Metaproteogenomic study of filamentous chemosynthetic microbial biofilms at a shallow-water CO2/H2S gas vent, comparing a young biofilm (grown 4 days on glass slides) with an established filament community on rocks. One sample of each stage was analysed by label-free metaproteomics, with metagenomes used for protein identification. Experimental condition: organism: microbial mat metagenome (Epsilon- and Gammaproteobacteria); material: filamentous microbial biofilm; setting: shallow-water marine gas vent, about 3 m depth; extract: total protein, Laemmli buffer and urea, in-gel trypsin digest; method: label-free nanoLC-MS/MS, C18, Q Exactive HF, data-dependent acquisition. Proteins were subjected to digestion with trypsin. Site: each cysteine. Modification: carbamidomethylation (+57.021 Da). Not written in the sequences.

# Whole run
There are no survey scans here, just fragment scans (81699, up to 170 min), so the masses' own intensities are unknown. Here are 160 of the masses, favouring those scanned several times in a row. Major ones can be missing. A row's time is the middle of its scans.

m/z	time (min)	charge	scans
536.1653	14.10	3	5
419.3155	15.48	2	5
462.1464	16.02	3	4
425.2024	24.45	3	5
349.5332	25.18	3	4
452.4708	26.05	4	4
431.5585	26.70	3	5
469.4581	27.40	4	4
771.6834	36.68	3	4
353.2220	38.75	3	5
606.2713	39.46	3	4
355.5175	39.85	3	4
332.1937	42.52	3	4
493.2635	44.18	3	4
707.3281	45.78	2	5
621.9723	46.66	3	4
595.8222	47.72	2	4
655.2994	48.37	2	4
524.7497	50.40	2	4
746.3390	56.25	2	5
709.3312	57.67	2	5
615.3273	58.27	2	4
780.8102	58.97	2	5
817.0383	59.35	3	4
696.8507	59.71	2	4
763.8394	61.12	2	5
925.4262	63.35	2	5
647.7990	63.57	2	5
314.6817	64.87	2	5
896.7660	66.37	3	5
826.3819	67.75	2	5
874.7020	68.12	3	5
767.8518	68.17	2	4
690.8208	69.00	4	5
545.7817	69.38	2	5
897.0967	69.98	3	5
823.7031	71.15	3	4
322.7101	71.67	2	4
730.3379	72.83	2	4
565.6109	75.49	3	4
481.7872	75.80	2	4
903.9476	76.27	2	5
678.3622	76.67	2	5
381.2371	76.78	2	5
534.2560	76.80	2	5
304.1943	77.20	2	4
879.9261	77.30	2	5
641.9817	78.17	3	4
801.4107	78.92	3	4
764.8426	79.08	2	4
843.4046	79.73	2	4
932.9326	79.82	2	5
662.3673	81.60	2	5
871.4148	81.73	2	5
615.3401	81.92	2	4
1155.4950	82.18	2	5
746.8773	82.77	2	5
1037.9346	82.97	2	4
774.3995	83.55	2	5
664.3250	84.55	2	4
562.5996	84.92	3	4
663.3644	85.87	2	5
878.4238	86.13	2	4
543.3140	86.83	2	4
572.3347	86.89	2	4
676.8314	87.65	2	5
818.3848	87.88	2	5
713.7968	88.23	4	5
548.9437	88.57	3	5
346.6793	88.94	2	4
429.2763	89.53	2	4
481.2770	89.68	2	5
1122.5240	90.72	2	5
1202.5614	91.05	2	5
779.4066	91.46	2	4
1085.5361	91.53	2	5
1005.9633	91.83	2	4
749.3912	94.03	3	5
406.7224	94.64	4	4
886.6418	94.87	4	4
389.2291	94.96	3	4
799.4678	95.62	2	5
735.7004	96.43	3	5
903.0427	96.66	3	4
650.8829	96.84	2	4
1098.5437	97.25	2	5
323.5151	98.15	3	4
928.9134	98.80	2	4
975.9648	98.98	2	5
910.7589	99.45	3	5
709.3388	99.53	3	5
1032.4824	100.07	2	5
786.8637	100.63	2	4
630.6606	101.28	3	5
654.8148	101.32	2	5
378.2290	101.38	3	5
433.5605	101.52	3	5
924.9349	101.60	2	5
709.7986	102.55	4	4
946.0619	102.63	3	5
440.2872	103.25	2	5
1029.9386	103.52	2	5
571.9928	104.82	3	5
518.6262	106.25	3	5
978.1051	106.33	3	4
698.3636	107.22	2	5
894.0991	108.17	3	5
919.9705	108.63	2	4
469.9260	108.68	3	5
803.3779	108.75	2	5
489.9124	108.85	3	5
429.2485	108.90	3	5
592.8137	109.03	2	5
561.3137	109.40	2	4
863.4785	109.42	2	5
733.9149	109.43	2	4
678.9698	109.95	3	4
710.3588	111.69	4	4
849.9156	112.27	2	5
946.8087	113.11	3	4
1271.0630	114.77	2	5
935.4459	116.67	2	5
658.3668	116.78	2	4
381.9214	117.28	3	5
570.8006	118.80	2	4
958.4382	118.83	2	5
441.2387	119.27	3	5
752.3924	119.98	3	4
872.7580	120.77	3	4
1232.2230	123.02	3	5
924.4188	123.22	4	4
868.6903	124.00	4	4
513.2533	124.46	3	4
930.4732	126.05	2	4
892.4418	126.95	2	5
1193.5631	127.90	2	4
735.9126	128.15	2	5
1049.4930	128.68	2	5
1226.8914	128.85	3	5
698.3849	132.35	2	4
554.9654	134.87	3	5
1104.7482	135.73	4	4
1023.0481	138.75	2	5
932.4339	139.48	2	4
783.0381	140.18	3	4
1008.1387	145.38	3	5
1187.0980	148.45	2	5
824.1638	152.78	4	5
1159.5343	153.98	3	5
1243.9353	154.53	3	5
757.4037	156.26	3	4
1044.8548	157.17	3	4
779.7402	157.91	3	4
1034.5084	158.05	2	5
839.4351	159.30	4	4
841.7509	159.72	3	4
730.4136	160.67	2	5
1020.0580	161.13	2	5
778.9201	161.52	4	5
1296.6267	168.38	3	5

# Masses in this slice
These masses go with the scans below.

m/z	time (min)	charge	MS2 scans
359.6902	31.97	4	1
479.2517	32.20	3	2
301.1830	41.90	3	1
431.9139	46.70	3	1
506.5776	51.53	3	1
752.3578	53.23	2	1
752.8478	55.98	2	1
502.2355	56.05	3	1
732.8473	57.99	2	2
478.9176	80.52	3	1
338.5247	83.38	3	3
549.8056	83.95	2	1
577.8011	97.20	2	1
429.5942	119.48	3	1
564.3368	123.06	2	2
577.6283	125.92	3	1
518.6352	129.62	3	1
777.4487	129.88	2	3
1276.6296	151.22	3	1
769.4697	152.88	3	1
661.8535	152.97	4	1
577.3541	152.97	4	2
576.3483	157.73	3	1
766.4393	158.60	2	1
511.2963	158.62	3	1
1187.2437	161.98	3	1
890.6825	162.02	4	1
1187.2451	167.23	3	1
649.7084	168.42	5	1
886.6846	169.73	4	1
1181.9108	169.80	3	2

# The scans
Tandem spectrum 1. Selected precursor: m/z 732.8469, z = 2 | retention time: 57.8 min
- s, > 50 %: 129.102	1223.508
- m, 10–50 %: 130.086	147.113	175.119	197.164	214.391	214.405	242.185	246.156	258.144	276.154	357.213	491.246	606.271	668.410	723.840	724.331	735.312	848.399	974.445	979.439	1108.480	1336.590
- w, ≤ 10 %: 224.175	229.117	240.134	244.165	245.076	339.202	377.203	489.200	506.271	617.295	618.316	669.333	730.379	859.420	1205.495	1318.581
Suggested sequence: KLDEMLEDNTEK
ID confidence: near certain, 99%
Peak annotations:
147.11: y(1) +K
276.15: y(2) +E
377.20: y(3) +T
491.25: y(4) +N
606.27: y(5) +D
735.31: y(6) +E
848.40: y(7) +L
979.44: y(8) +M
1108.48: y(9) +E
1223.51: y(10) +D
1336.59: y(11) +L
242.19: b(2) +KL
357.21: b(3) +D
617.30: b(5) +EM
730.38: b(6) +L
859.42: b(7) +E
974.45: b(8) +D
1318.58: b(11) +NTE
129.10: y(1)-H2O
130.09: y(1)-NH3
258.14: y(2)-H2O
1205.50: y(10)-H2O
224.18: b(2)-H2O
339.20: b(3)-H2O
723.84: precursor-H2O^2+
724.33: precursor-NH3^2+
229.12: int. LD
245.08: int. DE
489.20: int. LDEM

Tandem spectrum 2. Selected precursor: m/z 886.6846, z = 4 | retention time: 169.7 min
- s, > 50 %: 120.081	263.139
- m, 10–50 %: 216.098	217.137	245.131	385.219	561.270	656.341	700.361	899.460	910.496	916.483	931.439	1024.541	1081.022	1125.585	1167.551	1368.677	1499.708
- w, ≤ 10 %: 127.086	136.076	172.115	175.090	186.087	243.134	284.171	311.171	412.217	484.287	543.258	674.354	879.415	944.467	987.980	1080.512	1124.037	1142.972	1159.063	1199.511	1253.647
Suggested sequence: MITNTILEFFSSGQLSQFMDQTNPLSEVTHK
ID confidence: near certain, 99%
Peak annotations:
284.17: y(2) +HK
385.22: y(3) +T
484.29: y(4) +V
700.36: y(6) +SE
910.50: y(8) +PL
1024.54: y(9) +N
1125.59: y(10) +T
1253.65: y(11) +Q
1368.68: y(12) +D
1499.71: y(13) +M
931.44: y(16)^2+ +SQF
987.98: y(17)^2+ +L
1080.51: y(19)^2+ +GQ
1124.04: y(20)^2+ +S
1167.55: y(21)^2+ +S
245.13: b(2) +MI
561.27: b(5) +TNT
674.35: b(6) +I
916.48: b(8) +LE
879.42: y(15)-NH3^2+
543.26: b(5)-H2O
656.34: b(6)-H2O
899.46: b(8)-NH3
217.14: a(2)
186.09: int. GQ
216.10: int. TN
243.13: int. LE
412.22: int. NPLS
120.08: imm F
1081.02: y(19)^2+ M+1

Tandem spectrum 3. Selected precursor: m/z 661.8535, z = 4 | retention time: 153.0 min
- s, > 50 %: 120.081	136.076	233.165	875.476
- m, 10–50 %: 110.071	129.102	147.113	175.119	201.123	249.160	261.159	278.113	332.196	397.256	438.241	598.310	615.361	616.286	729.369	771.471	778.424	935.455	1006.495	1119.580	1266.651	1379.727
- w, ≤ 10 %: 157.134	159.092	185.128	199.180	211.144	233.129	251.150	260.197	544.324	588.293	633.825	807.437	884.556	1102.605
Suggested sequence: none found

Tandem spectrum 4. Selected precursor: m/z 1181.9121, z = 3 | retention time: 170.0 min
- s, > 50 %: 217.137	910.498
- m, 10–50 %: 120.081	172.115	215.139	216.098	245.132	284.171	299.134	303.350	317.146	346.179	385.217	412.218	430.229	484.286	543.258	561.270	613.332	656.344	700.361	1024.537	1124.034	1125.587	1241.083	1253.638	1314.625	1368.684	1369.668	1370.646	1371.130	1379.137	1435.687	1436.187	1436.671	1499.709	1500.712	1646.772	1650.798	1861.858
The same neutral mass as scan 2, at another charge and at about the same time. Shared peaks include that scan's y(6), y(8), y(9), y(10), y(11), y(12), y(13) and y(20)^2+.
Suggested sequence: MITNTILEFFSSGQLSQFMDQTNPLSEVTHK
ID confidence: near certain, 99%
Peak annotations:
284.17: y(2) +HK
385.22: y(3) +T
484.29: y(4) +V
613.33: y(5) +E
700.36: y(6) +S
910.50: y(8) +PL
1024.54: y(9) +N
1125.59: y(10) +T
1253.64: y(11) +Q
1368.68: y(12) +D
1499.71: y(13) +M
1646.77: y(14) +F
1861.86: y(16) +SQ
1124.03: y(20)^2+
1241.08: y(22)^2+ +FS
1314.63: y(23)^2+ +F
1379.14: y(24)^2+ +E
1435.69: y(25)^2+ +L
245.13: b(2) +MI
346.18: b(3) +T
561.27: b(5) +NT
1370.65: y(24)-NH3^2+
543.26: b(5)-H2O
656.34: b(6)-H2O
217.14: a(2)
215.14: int. IT
216.10: int. TN
299.13: int. TNT-H2O
317.15: int. TNT
412.22: int. NPLS
430.23: int. ITNT
120.08: imm F
1436.19: y(25)^2+ M+1
1500.71: y(13) M+1

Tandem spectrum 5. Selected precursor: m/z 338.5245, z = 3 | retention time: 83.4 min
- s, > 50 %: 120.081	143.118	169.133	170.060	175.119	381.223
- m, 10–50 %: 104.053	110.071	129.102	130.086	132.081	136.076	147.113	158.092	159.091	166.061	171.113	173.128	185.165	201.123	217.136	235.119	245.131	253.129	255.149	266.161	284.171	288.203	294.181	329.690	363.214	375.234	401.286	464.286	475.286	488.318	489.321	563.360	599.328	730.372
Suggested sequence: AVLMAFPHK
ID confidence: near certain, 98%
Peak annotations:
147.11: y(1) +K
284.17: y(2) +H
381.22: y(3) +P
599.33: y(5) +AF
730.37: y(6) +M
171.11: b(2) +AV
129.10: y(1)-H2O
130.09: y(1)-NH3
266.16: y(2)-H2O
363.21: y(3)-H2O
143.12: a(2)
104.05: imm M
110.07: imm H
120.08: imm F

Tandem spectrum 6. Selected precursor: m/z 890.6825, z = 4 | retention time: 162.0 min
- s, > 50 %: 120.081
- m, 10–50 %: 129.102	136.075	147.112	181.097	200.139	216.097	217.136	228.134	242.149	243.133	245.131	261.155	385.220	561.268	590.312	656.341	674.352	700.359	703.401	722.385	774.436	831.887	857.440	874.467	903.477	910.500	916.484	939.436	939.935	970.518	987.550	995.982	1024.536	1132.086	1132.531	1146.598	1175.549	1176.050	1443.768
Compared with scan 4, this peptide measures about 15.99 Da heavier. Shared peaks include that scan's b(2), b(5), y(3), y(6), y(8) and y(9).
Suggested sequence: MITNTILEFFSSGQLSQFM(ox)DQTNPLSEVTHK
ID confidence: very likely, 90%
Peak annotations:
147.11: y(1) +K
385.22: y(3) +TH
700.36: y(6) +SEV
910.50: y(8) +PL
1024.54: y(9) +N
831.89: y(14)^2+
939.44: y(16)^2+ +SQ
995.98: y(17)^2+ +L
1175.55: y(21)^2+
245.13: b(2) +MI
561.27: b(5) +TNT
674.35: b(6) +I
916.48: b(8) +LE
129.10: y(1)-H2O
656.34: b(6)-H2O
217.14: a(2)
216.10: int. TN
242.15: int. QL
243.13: int. LE
120.08: imm F
939.94: y(16)^2+ M+1
1176.05: y(21)^2+ M+1

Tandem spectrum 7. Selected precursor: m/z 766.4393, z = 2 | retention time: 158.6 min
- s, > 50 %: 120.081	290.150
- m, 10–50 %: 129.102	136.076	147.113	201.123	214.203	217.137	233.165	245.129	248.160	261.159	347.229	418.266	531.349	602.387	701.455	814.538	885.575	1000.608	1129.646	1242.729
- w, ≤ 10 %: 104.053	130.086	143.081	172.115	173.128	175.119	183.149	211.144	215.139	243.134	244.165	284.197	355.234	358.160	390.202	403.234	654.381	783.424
Suggested sequence: AAFLEDALVALAVTK
ID confidence: near certain, 99%
Peak annotations:
147.11: y(1) +K
248.16: y(2) +T
347.23: y(3) +V
418.27: y(4) +A
531.35: y(5) +L
602.39: y(6) +A
701.46: y(7) +V
814.54: y(8) +L
885.58: y(9) +A
1000.61: y(10) +D
1129.65: y(11) +E
1242.73: y(12) +L
143.08: b(2) +AA
290.15: b(3) +F
403.23: b(4) +L
129.10: y(1)-H2O
130.09: y(1)-NH3
173.13: int. VT-CO
201.12: int. VT
215.14: int. LE-CO
233.17: int. FL-CO
243.13: int. LE
261.16: int. FL
284.20: int. ALV
355.23: int. ALVA
358.16: int. LED
390.20: int. FLE
120.08: imm F

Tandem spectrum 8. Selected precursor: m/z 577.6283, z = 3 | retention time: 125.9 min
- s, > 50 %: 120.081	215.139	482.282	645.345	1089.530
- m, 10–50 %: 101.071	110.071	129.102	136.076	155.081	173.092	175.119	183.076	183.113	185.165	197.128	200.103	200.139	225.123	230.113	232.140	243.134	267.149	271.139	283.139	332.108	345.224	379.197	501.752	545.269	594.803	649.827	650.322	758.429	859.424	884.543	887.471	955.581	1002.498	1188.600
Suggested sequence: ELATQVSDELYHLGR
ID confidence: near certain, 99%
Peak annotations:
175.12: y(1) +R
232.14: y(2) +G
345.22: y(3) +L
482.28: y(4) +H
645.35: y(5) +Y
758.43: y(6) +L
887.47: y(7) +E
1002.50: y(8) +D
501.75: y(8)^2+
1089.53: y(9) +S
545.27: y(9)^2+
1188.60: y(10) +V
594.80: y(10)^2+
243.13: b(2) +EL
649.83: y(11)-H2O^2+
650.32: y(11)-NH3^2+
225.12: b(2)-H2O
215.14: a(2)
155.08: int. AT-H2O
173.09: int. AT
230.11: int. TQ
332.11: int. SDE
101.07: imm Q
110.07: imm H
136.08: imm Y

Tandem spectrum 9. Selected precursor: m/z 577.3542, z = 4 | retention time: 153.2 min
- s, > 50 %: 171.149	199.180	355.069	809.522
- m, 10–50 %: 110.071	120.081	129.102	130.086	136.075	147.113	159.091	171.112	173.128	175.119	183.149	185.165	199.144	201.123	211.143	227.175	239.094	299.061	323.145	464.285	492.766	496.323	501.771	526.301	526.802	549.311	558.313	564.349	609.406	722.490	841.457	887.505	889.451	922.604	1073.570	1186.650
Suggested sequence: VVIIANHPLGALDALSLIHLVK
ID confidence: very likely, 90%
Peak annotations:
147.11: y(1) +K
496.32: y(4) +HLV
609.41: y(5) +I
722.49: y(6) +L
809.52: y(7) +S
922.60: y(8) +L
199.14: b(2) +VV
129.10: y(1)-H2O
130.09: y(1)-NH3
171.15: a(2)
323.15: int. ANH
110.07: imm H

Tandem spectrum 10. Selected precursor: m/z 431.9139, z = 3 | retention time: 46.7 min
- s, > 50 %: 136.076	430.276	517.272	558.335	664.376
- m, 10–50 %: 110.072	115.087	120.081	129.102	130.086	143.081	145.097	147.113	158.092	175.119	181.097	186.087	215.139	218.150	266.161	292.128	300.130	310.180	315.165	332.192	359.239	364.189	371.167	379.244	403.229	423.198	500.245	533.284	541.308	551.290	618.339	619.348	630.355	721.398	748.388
Suggested sequence: unidentified

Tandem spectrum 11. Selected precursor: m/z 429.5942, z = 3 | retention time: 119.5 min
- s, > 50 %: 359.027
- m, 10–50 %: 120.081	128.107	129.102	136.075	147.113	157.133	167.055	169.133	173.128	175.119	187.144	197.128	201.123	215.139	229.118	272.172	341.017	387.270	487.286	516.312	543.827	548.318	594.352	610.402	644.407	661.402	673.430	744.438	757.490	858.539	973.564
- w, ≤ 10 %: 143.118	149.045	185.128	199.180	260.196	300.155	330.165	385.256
Suggested sequence: VTLDTLKEVIR
ID confidence: near certain, 99%
Peak annotations:
175.12: y(1) +R
387.27: y(3) +VI
516.31: y(4) +E
644.41: y(5) +K
757.49: y(6) +L
858.54: y(7) +T
973.56: y(8) +D
487.29: y(8)^2+
543.83: y(9)^2+ +L
594.35: y(10)^2+ +T
201.12: b(2) +VT
548.32: b(10)-NH3^2+
173.13: a(2)
330.17: int. TLD

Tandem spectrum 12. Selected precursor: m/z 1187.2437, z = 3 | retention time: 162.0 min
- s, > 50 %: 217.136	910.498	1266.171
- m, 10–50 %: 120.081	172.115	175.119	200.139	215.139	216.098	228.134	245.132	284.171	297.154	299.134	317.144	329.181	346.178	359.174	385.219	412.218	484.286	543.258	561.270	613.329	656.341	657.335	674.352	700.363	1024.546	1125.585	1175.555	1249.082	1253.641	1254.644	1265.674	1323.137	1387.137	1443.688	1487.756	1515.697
The same neutral mass as scan 6, in a different charge state and at about the same time. The peaks in common include that scan's b(2), b(5), b(6), y(3), y(6), y(8), y(9) and y(21)^2+.
Suggested sequence: MITNTILEFFSSGQLSQFM(ox)DQTNPLSEVTHK
ID confidence: near certain, 99%
Peak annotations:
284.17: y(2) +HK
385.22: y(3) +T
484.29: y(4) +V
613.33: y(5) +E
700.36: y(6) +S
910.50: y(8) +PL
1024.55: y(9) +N
1125.59: y(10) +T
1253.64: y(11) +Q
1515.70: y(13) +M(ox)D
1175.56: y(21)^2+
1249.08: y(22)^2+ +F
1387.14: y(24)^2+ +EF
1443.69: y(25)^2+ +L
245.13: b(2) +MI
346.18: b(3) +T
561.27: b(5) +NT
674.35: b(6) +I
543.26: b(5)-H2O
656.34: b(6)-H2O
217.14: a(2)
215.14: int. IT
216.10: int. TN
299.13: int. TNT-H2O
317.14: int. TNT
329.18: int. ITN
412.22: int. NPLS
120.08: imm F
1254.64: y(11) M+1

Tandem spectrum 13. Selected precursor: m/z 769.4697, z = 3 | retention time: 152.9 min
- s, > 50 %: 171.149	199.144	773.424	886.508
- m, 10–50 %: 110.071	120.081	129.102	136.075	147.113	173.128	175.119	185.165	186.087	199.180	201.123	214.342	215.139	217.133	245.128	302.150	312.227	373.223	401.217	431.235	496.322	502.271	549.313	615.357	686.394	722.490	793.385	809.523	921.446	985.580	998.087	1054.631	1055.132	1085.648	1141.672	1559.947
The same neutral mass as scan 9, in a different charge state and at about the same time. Shared peaks include that scan's b(2), y(1), y(4), y(6) and y(7).
Suggested sequence: VVIIANHPLGALDALSLIHLVK
ID confidence: very likely, 90%
Peak annotations:
147.11: y(1) +K
496.32: y(4) +HLV
722.49: y(6) +LI
809.52: y(7) +S
1559.95: y(15)
998.09: y(19)^2+
1054.63: y(20)^2+ +I
199.14: b(2) +VV
312.23: b(3) +I
1085.65: b(11)
129.10: y(1)-H2O
171.15: a(2)
110.07: imm H
1055.13: y(20)^2+ M+1

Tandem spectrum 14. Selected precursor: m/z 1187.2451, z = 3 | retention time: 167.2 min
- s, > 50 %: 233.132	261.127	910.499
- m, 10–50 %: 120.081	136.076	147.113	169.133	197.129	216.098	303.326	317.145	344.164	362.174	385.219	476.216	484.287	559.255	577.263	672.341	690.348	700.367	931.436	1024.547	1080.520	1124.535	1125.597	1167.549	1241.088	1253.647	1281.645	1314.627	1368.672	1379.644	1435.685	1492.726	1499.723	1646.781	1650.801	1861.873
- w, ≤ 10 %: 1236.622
Same precursor as scan 12, but 5 min later. A modification may sit on another residue here, which would move the fragments between the two sites. The peaks in common include scan 12's y(3), y(4), y(6), y(8), y(9), y(10) and y(11).
Suggested sequence: M(ox)ITNTILEFFSSGQLSQFMDQTNPLSEVTHK
ID confidence: near certain, 99%
Peak annotations:
147.11: y(1) +K
385.22: y(3) +TH
484.29: y(4) +V
700.37: y(6) +SE
910.50: y(8) +PL
1024.55: y(9) +N
1125.60: y(10) +T
1253.65: y(11) +Q
1368.67: y(12) +D
1499.72: y(13) +M
1646.78: y(14) +F
1861.87: y(16) +SQ
931.44: y(16)^2+
1080.52: y(19)^2+ +GQL
1167.55: y(21)^2+ +SS
1241.09: y(22)^2+ +F
1314.63: y(23)^2+ +F
1435.69: y(25)^2+ +LE
261.13: b(2) +M(ox)I
362.17: b(3) +T
476.22: b(4) +N
577.26: b(5) +T
690.35: b(6) +I
1236.62: y(11)-NH3
197.13: b(2)-CH4SO
344.16: b(3)-H2O
559.26: b(5)-H2O
672.34: b(6)-H2O
233.13: a(2)
216.10: int. TN
317.15: int. TNT
120.08: imm F

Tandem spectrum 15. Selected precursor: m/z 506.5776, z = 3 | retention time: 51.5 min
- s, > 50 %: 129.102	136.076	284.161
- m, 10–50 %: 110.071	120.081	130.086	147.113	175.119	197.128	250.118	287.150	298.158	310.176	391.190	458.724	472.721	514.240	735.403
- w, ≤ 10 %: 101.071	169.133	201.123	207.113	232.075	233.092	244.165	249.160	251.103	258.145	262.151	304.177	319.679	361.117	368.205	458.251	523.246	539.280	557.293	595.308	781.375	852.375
Suggested sequence: FRPGHADYTYYK
ID confidence: near certain, 99%
Peak annotations:
147.11: y(1) +K
310.18: y(2) +Y
852.38: y(6)
304.18: b(2) +FR
458.25: b(4) +PG
595.31: b(5) +H
298.16: b(5)^2+
781.38: b(7) +AD
391.19: b(7)^2+
472.72: b(8)^2+ +Y
523.25: b(9)^2+ +T
129.10: y(1)-H2O
130.09: y(1)-NH3
287.15: b(2)-NH3
514.24: b(9)-H2O^2+
110.07: imm H
120.08: imm F
136.08: imm Y

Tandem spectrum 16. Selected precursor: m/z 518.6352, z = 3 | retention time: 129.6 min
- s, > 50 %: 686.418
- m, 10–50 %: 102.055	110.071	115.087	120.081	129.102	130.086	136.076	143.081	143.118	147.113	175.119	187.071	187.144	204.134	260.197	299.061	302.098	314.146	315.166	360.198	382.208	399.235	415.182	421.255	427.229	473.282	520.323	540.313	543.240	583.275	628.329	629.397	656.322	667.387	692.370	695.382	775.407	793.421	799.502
Suggested sequence: AAVDEGIVIGGGAALIK
ID confidence: near certain, 99%
Peak annotations:
147.11: y(1) +K
260.20: y(2) +I
187.14: y(3)^2+ +L
629.40: y(7)
686.42: y(8) +G
799.50: y(9) +I
143.08: b(2) +AA
543.24: b(6)
656.32: b(7) +I
129.10: y(1)-H2O
130.09: y(1)-NH3
115.09: a(2)
628.33: a(7)
302.10: int. DEG
415.18: int. AVDE
102.06: imm E

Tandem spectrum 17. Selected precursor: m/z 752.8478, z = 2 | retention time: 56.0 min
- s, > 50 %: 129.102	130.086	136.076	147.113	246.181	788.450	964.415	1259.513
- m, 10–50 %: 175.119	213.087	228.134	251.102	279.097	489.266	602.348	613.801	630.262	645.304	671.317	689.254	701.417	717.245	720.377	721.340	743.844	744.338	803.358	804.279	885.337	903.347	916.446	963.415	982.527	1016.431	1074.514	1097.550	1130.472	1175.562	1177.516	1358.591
Suggested sequence: YDEN(deam)GHSVINEVK
ID confidence: near certain, 99%
Peak annotations:
147.11: y(1) +K
246.18: y(2) +V
489.27: y(4) +NE
602.35: y(5) +I
701.42: y(6) +V
788.45: y(7) +S
982.53: y(9) +GH
1097.55: y(10) +N(deam)
613.80: y(11)^2+ +E
671.32: y(12)^2+ +D
279.10: b(2) +YD
717.25: b(6)
804.28: b(7) +S
903.35: b(8) +V
1016.43: b(9) +I
1130.47: b(10) +N
1259.51: b(11) +E
630.26: b(11)^2+
1358.59: b(12) +V
129.10: y(1)-H2O
130.09: y(1)-NH3
885.34: b(8)-H2O
251.10: a(2)
689.25: a(6)
743.84: precursor-H2O^2+
744.34: precursor-NH3^2+
228.13: int. IN
136.08: imm Y

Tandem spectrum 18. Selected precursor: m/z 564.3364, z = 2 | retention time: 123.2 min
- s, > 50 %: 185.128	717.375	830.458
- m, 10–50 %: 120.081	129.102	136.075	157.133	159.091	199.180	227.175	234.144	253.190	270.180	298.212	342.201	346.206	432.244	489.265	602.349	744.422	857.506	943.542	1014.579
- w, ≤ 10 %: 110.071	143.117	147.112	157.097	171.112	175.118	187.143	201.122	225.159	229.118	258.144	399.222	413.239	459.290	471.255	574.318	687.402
Suggested sequence: LALIDLGPTSK
ID confidence: near certain, 99%
Peak annotations:
147.11: y(1) +K
234.14: y(2) +S
432.24: y(4) +PT
489.27: y(5) +G
602.35: y(6) +L
717.38: y(7) +D
830.46: y(8) +I
943.54: y(9) +L
1014.58: y(10) +A
185.13: b(2) +LA
298.21: b(3) +L
129.10: y(1)-H2O
471.26: y(5)-H2O
157.13: a(2)
143.12: int. LG-CO
171.11: int. LG
199.18: int. LI-CO
201.12: int. ID-CO
227.18: int. LI
229.12: int. ID
342.20: int. LID
399.22: int. IDLG
413.24: int. ALID

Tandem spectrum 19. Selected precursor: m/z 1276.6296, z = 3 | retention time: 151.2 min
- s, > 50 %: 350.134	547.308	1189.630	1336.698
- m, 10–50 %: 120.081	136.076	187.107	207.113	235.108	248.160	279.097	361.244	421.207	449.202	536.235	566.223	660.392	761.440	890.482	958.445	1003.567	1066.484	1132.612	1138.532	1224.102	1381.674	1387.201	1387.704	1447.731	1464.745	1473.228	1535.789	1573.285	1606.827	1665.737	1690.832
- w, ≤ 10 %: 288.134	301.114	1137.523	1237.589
Suggested sequence: AYDVSFSLGDGLRPGSLADANDAAQFGELETLGELTK
ID confidence: near certain, 99%
Peak annotations:
248.16: y(2) +TK
361.24: y(3) +L
547.31: y(5) +GE
660.39: y(6) +L
761.44: y(7) +T
890.48: y(8) +E
1003.57: y(9) +L
1132.61: y(10) +E
1189.63: y(11) +G
1336.70: y(12) +F
1464.75: y(13) +Q
1535.79: y(14) +A
1606.83: y(15) +A
1224.10: y(24)^2+
1387.20: y(27)^2+ +GLR
1473.23: y(29)^2+ +GD
1573.29: y(31)^2+ +SL
235.11: b(2) +AY
350.13: b(3) +D
449.20: b(4) +V
536.24: b(5) +S
1381.67: b(13)
1447.73: y(13)-NH3
1138.53: b(23)-NH3^2+
1237.59: b(25)-H2O^2+
207.11: a(2)
421.21: a(4)
187.11: int. VS
279.10: int. YD
301.11: int. DAN
120.08: imm F
136.08: imm Y
1387.70: y(27)^2+ M+1

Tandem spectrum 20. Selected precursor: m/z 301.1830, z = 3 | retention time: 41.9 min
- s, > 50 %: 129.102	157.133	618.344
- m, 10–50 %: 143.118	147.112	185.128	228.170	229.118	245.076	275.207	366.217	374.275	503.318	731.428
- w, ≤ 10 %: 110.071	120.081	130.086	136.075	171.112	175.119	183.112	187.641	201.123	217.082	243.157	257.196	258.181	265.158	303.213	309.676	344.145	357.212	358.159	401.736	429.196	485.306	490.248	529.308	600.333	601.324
Suggested sequence: AVIDEVKK
ID confidence: near certain, 99%
Peak annotations:
147.11: y(1) +K
275.21: y(2) +K
374.28: y(3) +V
187.64: y(3)^2+
503.32: y(4) +E
618.34: y(5) +D
309.68: y(5)^2+
731.43: y(6) +I
366.22: y(6)^2+
171.11: b(2) +AV
129.10: y(1)-H2O
130.09: y(1)-NH3
257.20: y(2)-H2O
258.18: y(2)-NH3
485.31: y(4)-H2O
243.16: y(4)-H2O^2+
600.33: y(5)-H2O
357.21: y(6)-H2O^2+
143.12: a(2)
201.12: int. ID-CO
217.08: int. DE-CO
228.17: int. VK
229.12: int. ID
245.08: int. DE
344.15: int. DEV
358.16: int. IDE

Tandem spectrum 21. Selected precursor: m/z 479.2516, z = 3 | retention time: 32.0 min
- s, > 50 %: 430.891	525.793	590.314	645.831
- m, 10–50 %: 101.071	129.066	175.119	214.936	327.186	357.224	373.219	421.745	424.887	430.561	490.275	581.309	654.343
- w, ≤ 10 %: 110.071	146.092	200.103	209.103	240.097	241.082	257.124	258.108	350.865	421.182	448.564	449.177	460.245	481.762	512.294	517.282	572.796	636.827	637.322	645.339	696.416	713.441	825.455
Suggested sequence: GAQEAHEAIRPTR
ID confidence: near certain, 99%
Peak annotations:
175.12: y(1) +R
373.22: y(3) +PT
713.44: y(6) +AIR
357.22: y(6)^2+
421.75: y(7)^2+ +E
490.28: y(8)^2+ +H
525.79: y(9)^2+ +A
590.31: y(10)^2+ +E
654.34: y(11)^2+ +Q
460.25: y(12)^3+ +A
129.07: b(2) +GA
257.12: b(3) +Q
512.29: y(4)-NH3
696.42: y(6)-NH3
825.46: y(7)-NH3
481.76: y(8)-NH3^2+
517.28: y(9)-NH3^2+
581.31: y(10)-H2O^2+
645.34: y(11)-H2O^2+
645.83: y(11)-NH3^2+
240.10: b(3)-NH3
101.07: a(2)
200.10: int. AQ
209.10: int. AH
258.11: int. QE
110.07: imm H

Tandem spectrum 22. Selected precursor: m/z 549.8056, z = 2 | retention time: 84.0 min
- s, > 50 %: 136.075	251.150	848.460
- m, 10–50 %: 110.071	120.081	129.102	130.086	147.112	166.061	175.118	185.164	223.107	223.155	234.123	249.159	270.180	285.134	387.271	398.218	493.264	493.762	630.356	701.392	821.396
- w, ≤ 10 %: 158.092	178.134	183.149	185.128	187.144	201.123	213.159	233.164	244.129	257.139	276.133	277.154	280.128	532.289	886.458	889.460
Suggested sequence: LHFAGADIVR
ID confidence: near certain, 99%
Peak annotations:
175.12: y(1) +R
387.27: y(3) +IV
630.36: y(6) +GAD
701.39: y(7) +A
848.46: y(8) +F
493.26: y(9)^2+ +H
251.15: b(2) +LH
398.22: b(3) +F
158.09: y(1)-NH3
223.16: a(2)
185.16: int. IV-CO
213.16: int. IV
257.14: int. HF-CO
276.13: int. FAG
285.13: int. HF
110.07: imm H
120.08: imm F

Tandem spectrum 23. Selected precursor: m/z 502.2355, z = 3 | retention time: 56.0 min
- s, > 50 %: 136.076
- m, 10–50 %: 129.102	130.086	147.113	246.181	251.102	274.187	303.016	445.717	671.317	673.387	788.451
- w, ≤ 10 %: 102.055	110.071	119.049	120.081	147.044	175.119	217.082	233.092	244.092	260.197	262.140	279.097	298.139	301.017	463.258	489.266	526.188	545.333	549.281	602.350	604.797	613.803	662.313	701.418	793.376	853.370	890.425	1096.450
Same neutral mass as scan 17, in a different charge state and at about the same time. Recurring here: scan 17's y(1), y(2), y(4), y(5), y(6), y(7), y(11)^2+ and y(12)^2+.
Suggested sequence: YDEN(deam)GHSVINEVK
ID confidence: very likely, 95%
Peak annotations:
147.11: y(1) +K
246.18: y(2) +V
489.27: y(4) +NE
602.35: y(5) +I
701.42: y(6) +V
788.45: y(7) +S
463.26: y(8)^2+ +H
549.28: y(10)^2+ +N(deam)G
613.80: y(11)^2+ +E
671.32: y(12)^2+ +D
279.10: b(2) +YD
129.10: y(1)-H2O
130.09: y(1)-NH3
604.80: y(11)-H2O^2+
662.31: y(12)-H2O^2+
251.10: a(2)
244.09: int. NE
102.06: imm E
110.07: imm H
136.08: imm Y

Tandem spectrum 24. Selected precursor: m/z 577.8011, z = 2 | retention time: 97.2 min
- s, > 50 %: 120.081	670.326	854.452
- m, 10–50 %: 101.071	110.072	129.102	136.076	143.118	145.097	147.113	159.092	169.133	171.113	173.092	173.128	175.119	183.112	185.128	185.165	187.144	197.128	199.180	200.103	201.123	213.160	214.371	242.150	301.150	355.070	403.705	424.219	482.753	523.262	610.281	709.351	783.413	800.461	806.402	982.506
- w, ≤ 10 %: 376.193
Suggested sequence: TAQALFFNSR
ID confidence: near certain, 99%
Peak annotations:
175.12: y(1) +R
376.19: y(3) +NS
523.26: y(4) +F
670.33: y(5) +F
783.41: y(6) +L
854.45: y(7) +A
982.51: y(8) +Q
173.09: b(2) +TA
301.15: b(3) +Q
482.75: y(8)-H2O^2+
145.10: a(2)
185.13: int. AL
200.10: int. AQ
101.07: imm Q
120.08: imm F

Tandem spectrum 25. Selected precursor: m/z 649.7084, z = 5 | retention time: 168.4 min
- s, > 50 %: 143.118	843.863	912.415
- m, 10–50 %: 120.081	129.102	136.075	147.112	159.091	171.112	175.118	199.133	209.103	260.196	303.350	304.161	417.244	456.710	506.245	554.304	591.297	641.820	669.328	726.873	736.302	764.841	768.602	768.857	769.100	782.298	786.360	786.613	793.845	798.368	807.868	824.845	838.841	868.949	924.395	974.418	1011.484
Suggested sequence: not identified

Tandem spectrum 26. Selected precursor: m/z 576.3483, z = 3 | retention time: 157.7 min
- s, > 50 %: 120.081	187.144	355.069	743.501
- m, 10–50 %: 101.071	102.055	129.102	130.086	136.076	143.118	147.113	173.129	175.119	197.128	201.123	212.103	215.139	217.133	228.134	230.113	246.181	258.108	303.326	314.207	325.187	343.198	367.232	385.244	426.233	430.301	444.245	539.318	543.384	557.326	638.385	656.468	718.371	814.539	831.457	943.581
Suggested sequence: TLQTIVQEASLLAIVK
ID confidence: near certain, 99%
Peak annotations:
147.11: y(1) +K
246.18: y(2) +V
430.30: y(4) +AI
543.38: y(5) +L
656.47: y(6) +L
743.50: y(7) +S
814.54: y(8) +A
943.58: y(9) +E
215.14: b(2) +TL
343.20: b(3) +Q
444.25: b(4) +T
557.33: b(5) +I
129.10: y(1)-H2O
130.09: y(1)-NH3
197.13: b(2)-H2O
325.19: b(3)-H2O
426.23: b(4)-H2O
539.32: b(5)-H2O
638.39: b(6)-H2O
187.14: a(2)
173.13: int. SL-CO
201.12: int. SL
212.10: int. QT-H2O
228.13: int. VQ
230.11: int. QT
258.11: int. QE
314.21: int. TIV
385.24: int. ASLL
101.07: imm Q
102.06: imm E

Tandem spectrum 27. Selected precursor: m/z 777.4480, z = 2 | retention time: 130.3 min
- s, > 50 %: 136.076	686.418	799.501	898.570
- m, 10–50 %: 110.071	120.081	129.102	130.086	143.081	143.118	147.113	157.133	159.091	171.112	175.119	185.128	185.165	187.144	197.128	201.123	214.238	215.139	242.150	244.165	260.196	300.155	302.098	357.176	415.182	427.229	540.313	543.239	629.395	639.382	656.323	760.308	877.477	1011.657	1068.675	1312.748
The same neutral mass as scan 16, at another charge. Recurring here: that scan's b(2), b(6), b(7), y(1), y(2), y(7), y(8) and y(9).
Suggested sequence: AAVDEGIVIGGGAALIK
ID confidence: near certain, 99%
Peak annotations:
147.11: y(1) +K
260.20: y(2) +I
629.40: y(7)
686.42: y(8) +G
799.50: y(9) +I
898.57: y(10) +V
1011.66: y(11) +I
1068.68: y(12) +G
1312.75: y(14) +DE
143.08: b(2) +AA
242.15: b(3) +V
357.18: b(4) +D
543.24: b(6) +EG
656.32: b(7) +I
129.10: y(1)-H2O
130.09: y(1)-NH3
143.12: int. AV-CO
157.13: int. AL-CO
171.11: int. AV
185.13: int. AL
300.16: int. EGI
302.10: int. DEG
415.18: int. AVDE

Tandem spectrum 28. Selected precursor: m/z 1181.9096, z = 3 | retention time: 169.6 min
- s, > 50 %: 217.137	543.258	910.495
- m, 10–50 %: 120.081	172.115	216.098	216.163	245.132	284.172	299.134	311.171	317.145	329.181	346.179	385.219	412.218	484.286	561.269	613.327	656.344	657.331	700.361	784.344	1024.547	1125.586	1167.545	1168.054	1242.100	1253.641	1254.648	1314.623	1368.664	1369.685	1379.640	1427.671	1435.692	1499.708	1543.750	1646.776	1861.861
The same neutral mass as scan 2, at another charge and at about the same time. Shared peaks include scan 2's y(6), y(8), y(9), y(10), y(11), y(12), y(13) and y(21)^2+.
Suggested sequence: MITNTILEFFSSGQLSQFMDQTNPLSEVTHK
ID confidence: near certain, 99%
Peak annotations:
284.17: y(2) +HK
385.22: y(3) +T
484.29: y(4) +V
613.33: y(5) +E
700.36: y(6) +S
910.50: y(8) +PL
1024.55: y(9) +N
1125.59: y(10) +T
1253.64: y(11) +Q
1368.66: y(12) +D
1499.71: y(13) +M
1646.78: y(14) +F
1861.86: y(16) +SQ
1167.55: y(21)^2+
1314.62: y(23)^2+ +FF
1435.69: y(25)^2+ +LE
245.13: b(2) +MI
346.18: b(3) +T
561.27: b(5) +NT
543.26: b(5)-H2O
656.34: b(6)-H2O
657.33: b(6)-NH3
217.14: a(2)
216.10: int. TN
299.13: int. TNT-H2O
311.17: int. ITN-H2O
317.15: int. TNT
329.18: int. ITN
412.22: int. NPLS
120.08: imm F
1168.05: y(21)^2+ M+1
1254.65: y(11) M+1

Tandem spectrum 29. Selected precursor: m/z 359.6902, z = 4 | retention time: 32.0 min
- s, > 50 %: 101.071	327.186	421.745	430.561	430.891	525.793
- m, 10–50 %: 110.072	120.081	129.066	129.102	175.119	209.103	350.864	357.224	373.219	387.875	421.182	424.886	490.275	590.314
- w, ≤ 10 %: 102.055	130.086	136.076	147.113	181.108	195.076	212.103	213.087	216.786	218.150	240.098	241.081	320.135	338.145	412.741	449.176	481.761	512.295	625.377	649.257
Same neutral mass as scan 21, at another charge and at about the same time. Recurring here: that scan's b(2), y(1), y(3), y(6)^2+, y(7)^2+, y(8)^2+, y(9)^2+ and y(10)^2+.
Suggested sequence: GAQEAHEAIRPTR
ID confidence: near certain, 99%
Peak annotations:
175.12: y(1) +R
373.22: y(3) +PT
357.22: y(6)^2+ +AIR
421.75: y(7)^2+ +E
490.28: y(8)^2+ +H
327.19: y(8)^3+
525.79: y(9)^2+ +A
350.86: y(9)^3+
590.31: y(10)^2+ +E
129.07: b(2) +GA
512.30: y(4)-NH3
625.38: y(5)-NH3
412.74: y(7)-H2O^2+
481.76: y(8)-NH3^2+
240.10: b(3)-NH3
101.07: a(2)
181.11: int. AH-CO
209.10: int. AH
320.14: int. EAH-H2O
338.15: int. EAH
102.06: imm E
110.07: imm H

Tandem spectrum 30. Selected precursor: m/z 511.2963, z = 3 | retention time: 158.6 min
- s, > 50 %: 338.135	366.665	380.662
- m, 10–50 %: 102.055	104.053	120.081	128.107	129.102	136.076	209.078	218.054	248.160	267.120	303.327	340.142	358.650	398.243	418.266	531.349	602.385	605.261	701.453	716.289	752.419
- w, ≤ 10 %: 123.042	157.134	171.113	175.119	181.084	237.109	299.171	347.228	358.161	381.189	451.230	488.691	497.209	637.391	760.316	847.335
Same neutral mass as scan 7, at another charge and at about the same time. Shared peaks include scan 7's y(2), y(3), y(4), y(5), y(6) and y(7).
Suggested sequence: AAFLEDALVALAVTK
ID confidence: very likely, 90%
Peak annotations:
248.16: y(2) +TK
347.23: y(3) +V
418.27: y(4) +A
531.35: y(5) +L
602.39: y(6) +A
701.45: y(7) +V
129.10: y(1)-H2O
358.16: int. LED
102.06: imm E
120.08: imm F

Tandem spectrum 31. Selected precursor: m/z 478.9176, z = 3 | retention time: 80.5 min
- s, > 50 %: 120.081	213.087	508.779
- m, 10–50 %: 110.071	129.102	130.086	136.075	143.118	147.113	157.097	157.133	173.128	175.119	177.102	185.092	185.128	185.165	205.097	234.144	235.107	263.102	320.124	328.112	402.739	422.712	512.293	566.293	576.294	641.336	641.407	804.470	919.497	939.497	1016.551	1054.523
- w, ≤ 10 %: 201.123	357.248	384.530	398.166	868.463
Suggested sequence: VGFDPDYGARPLK
ID confidence: near certain, 99%
Peak annotations:
147.11: y(1) +K
357.25: y(3) +PL
641.41: y(6) +GAR
804.47: y(7) +Y
402.74: y(7)^2+
919.50: y(8) +D
1016.55: y(9) +P
508.78: y(9)^2+
566.29: y(10)^2+ +D
157.10: b(2) +VG
130.09: y(1)-NH3
129.10: a(2)
177.10: int. GF-CO
185.09: int. DP-CO
205.10: int. GF
213.09: int. DP
235.11: int. FD-CO
263.10: int. FD
320.12: int. GFD
328.11: int. DPD
120.08: imm F
136.08: imm Y

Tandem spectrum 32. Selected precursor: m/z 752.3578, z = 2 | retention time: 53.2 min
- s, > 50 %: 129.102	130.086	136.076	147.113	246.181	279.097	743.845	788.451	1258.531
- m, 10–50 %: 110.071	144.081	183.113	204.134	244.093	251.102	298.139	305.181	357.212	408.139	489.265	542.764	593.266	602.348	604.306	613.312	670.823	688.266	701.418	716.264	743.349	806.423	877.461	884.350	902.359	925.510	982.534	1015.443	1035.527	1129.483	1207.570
Relative to scan 17, this peptide measures about 0.98 Da lighter. Shared peaks include that scan's b(2), y(1), y(2), y(4), y(5), y(6), y(7) and y(9). Moved by the same mass: scan 17's b(6) to 716.26, b(8) to 902.36, b(9) to 1015.44, b(10) to 1129.48, b(11) to 1258.53.
Suggested sequence: YDENGHSVINEVK
ID confidence: near certain, 99%
Peak annotations:
147.11: y(1) +K
246.18: y(2) +V
489.27: y(4) +NE
602.35: y(5) +I
701.42: y(6) +V
788.45: y(7) +S
925.51: y(8) +H
982.53: y(9) +G
613.31: y(11)^2+ +EN
670.82: y(12)^2+ +D
279.10: b(2) +YD
408.14: b(3) +E
716.26: b(6) +NGH
902.36: b(8) +SV
1015.44: b(9) +I
1129.48: b(10) +N
1258.53: b(11) +E
129.10: y(1)-H2O
130.09: y(1)-NH3
357.21: y(3)-H2O
604.31: y(11)-H2O^2+
884.35: b(8)-H2O
251.10: a(2)
688.27: a(6)
743.35: precursor-H2O^2+
743.85: precursor-NH3^2+
244.09: int. EN
110.07: imm H
136.08: imm Y

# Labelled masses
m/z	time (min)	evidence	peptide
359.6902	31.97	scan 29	GAQEAHEAIRPTR
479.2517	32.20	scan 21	GAQEAHEAIRPTR
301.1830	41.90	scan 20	AVIDEVKK
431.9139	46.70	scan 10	unlabelled
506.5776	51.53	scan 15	FRPGHADYTYYK
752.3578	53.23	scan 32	YDENGHSVINEVK
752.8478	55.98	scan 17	YDEN(deam)GHSVINEVK
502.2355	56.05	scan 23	YDEN(deam)GHSVINEVK
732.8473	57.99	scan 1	KLDEMLEDNTEK
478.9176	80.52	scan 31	VGFDPDYGARPLK
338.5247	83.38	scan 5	AVLMAFPHK
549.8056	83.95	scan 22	LHFAGADIVR
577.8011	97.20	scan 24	TAQALFFNSR
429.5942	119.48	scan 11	VTLDTLKEVIR
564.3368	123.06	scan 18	LALIDLGPTSK
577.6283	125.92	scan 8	ELATQVSDELYHLGR
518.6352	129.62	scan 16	AAVDEGIVIGGGAALIK
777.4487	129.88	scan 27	AAVDEGIVIGGGAALIK
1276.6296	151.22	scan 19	AYDVSFSLGDGLRPGSLADANDAAQFGELETLGELTK
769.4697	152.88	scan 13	VVIIANHPLGALDALSLIHLVK
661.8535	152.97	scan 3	unlabelled
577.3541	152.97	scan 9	VVIIANHPLGALDALSLIHLVK
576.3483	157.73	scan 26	TLQTIVQEASLLAIVK
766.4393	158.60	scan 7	AAFLEDALVALAVTK
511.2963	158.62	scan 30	AAFLEDALVALAVTK
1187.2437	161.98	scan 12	MITNTILEFFSSGQLSQFM(ox)DQTNPLSEVTHK
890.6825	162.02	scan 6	MITNTILEFFSSGQLSQFM(ox)DQTNPLSEVTHK
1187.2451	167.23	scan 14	M(ox)ITNTILEFFSSGQLSQFMDQTNPLSEVTHK
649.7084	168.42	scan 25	unlabelled
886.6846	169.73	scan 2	MITNTILEFFSSGQLSQFMDQTNPLSEVTHK
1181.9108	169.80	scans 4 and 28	MITNTILEFFSSGQLSQFMDQTNPLSEVTHK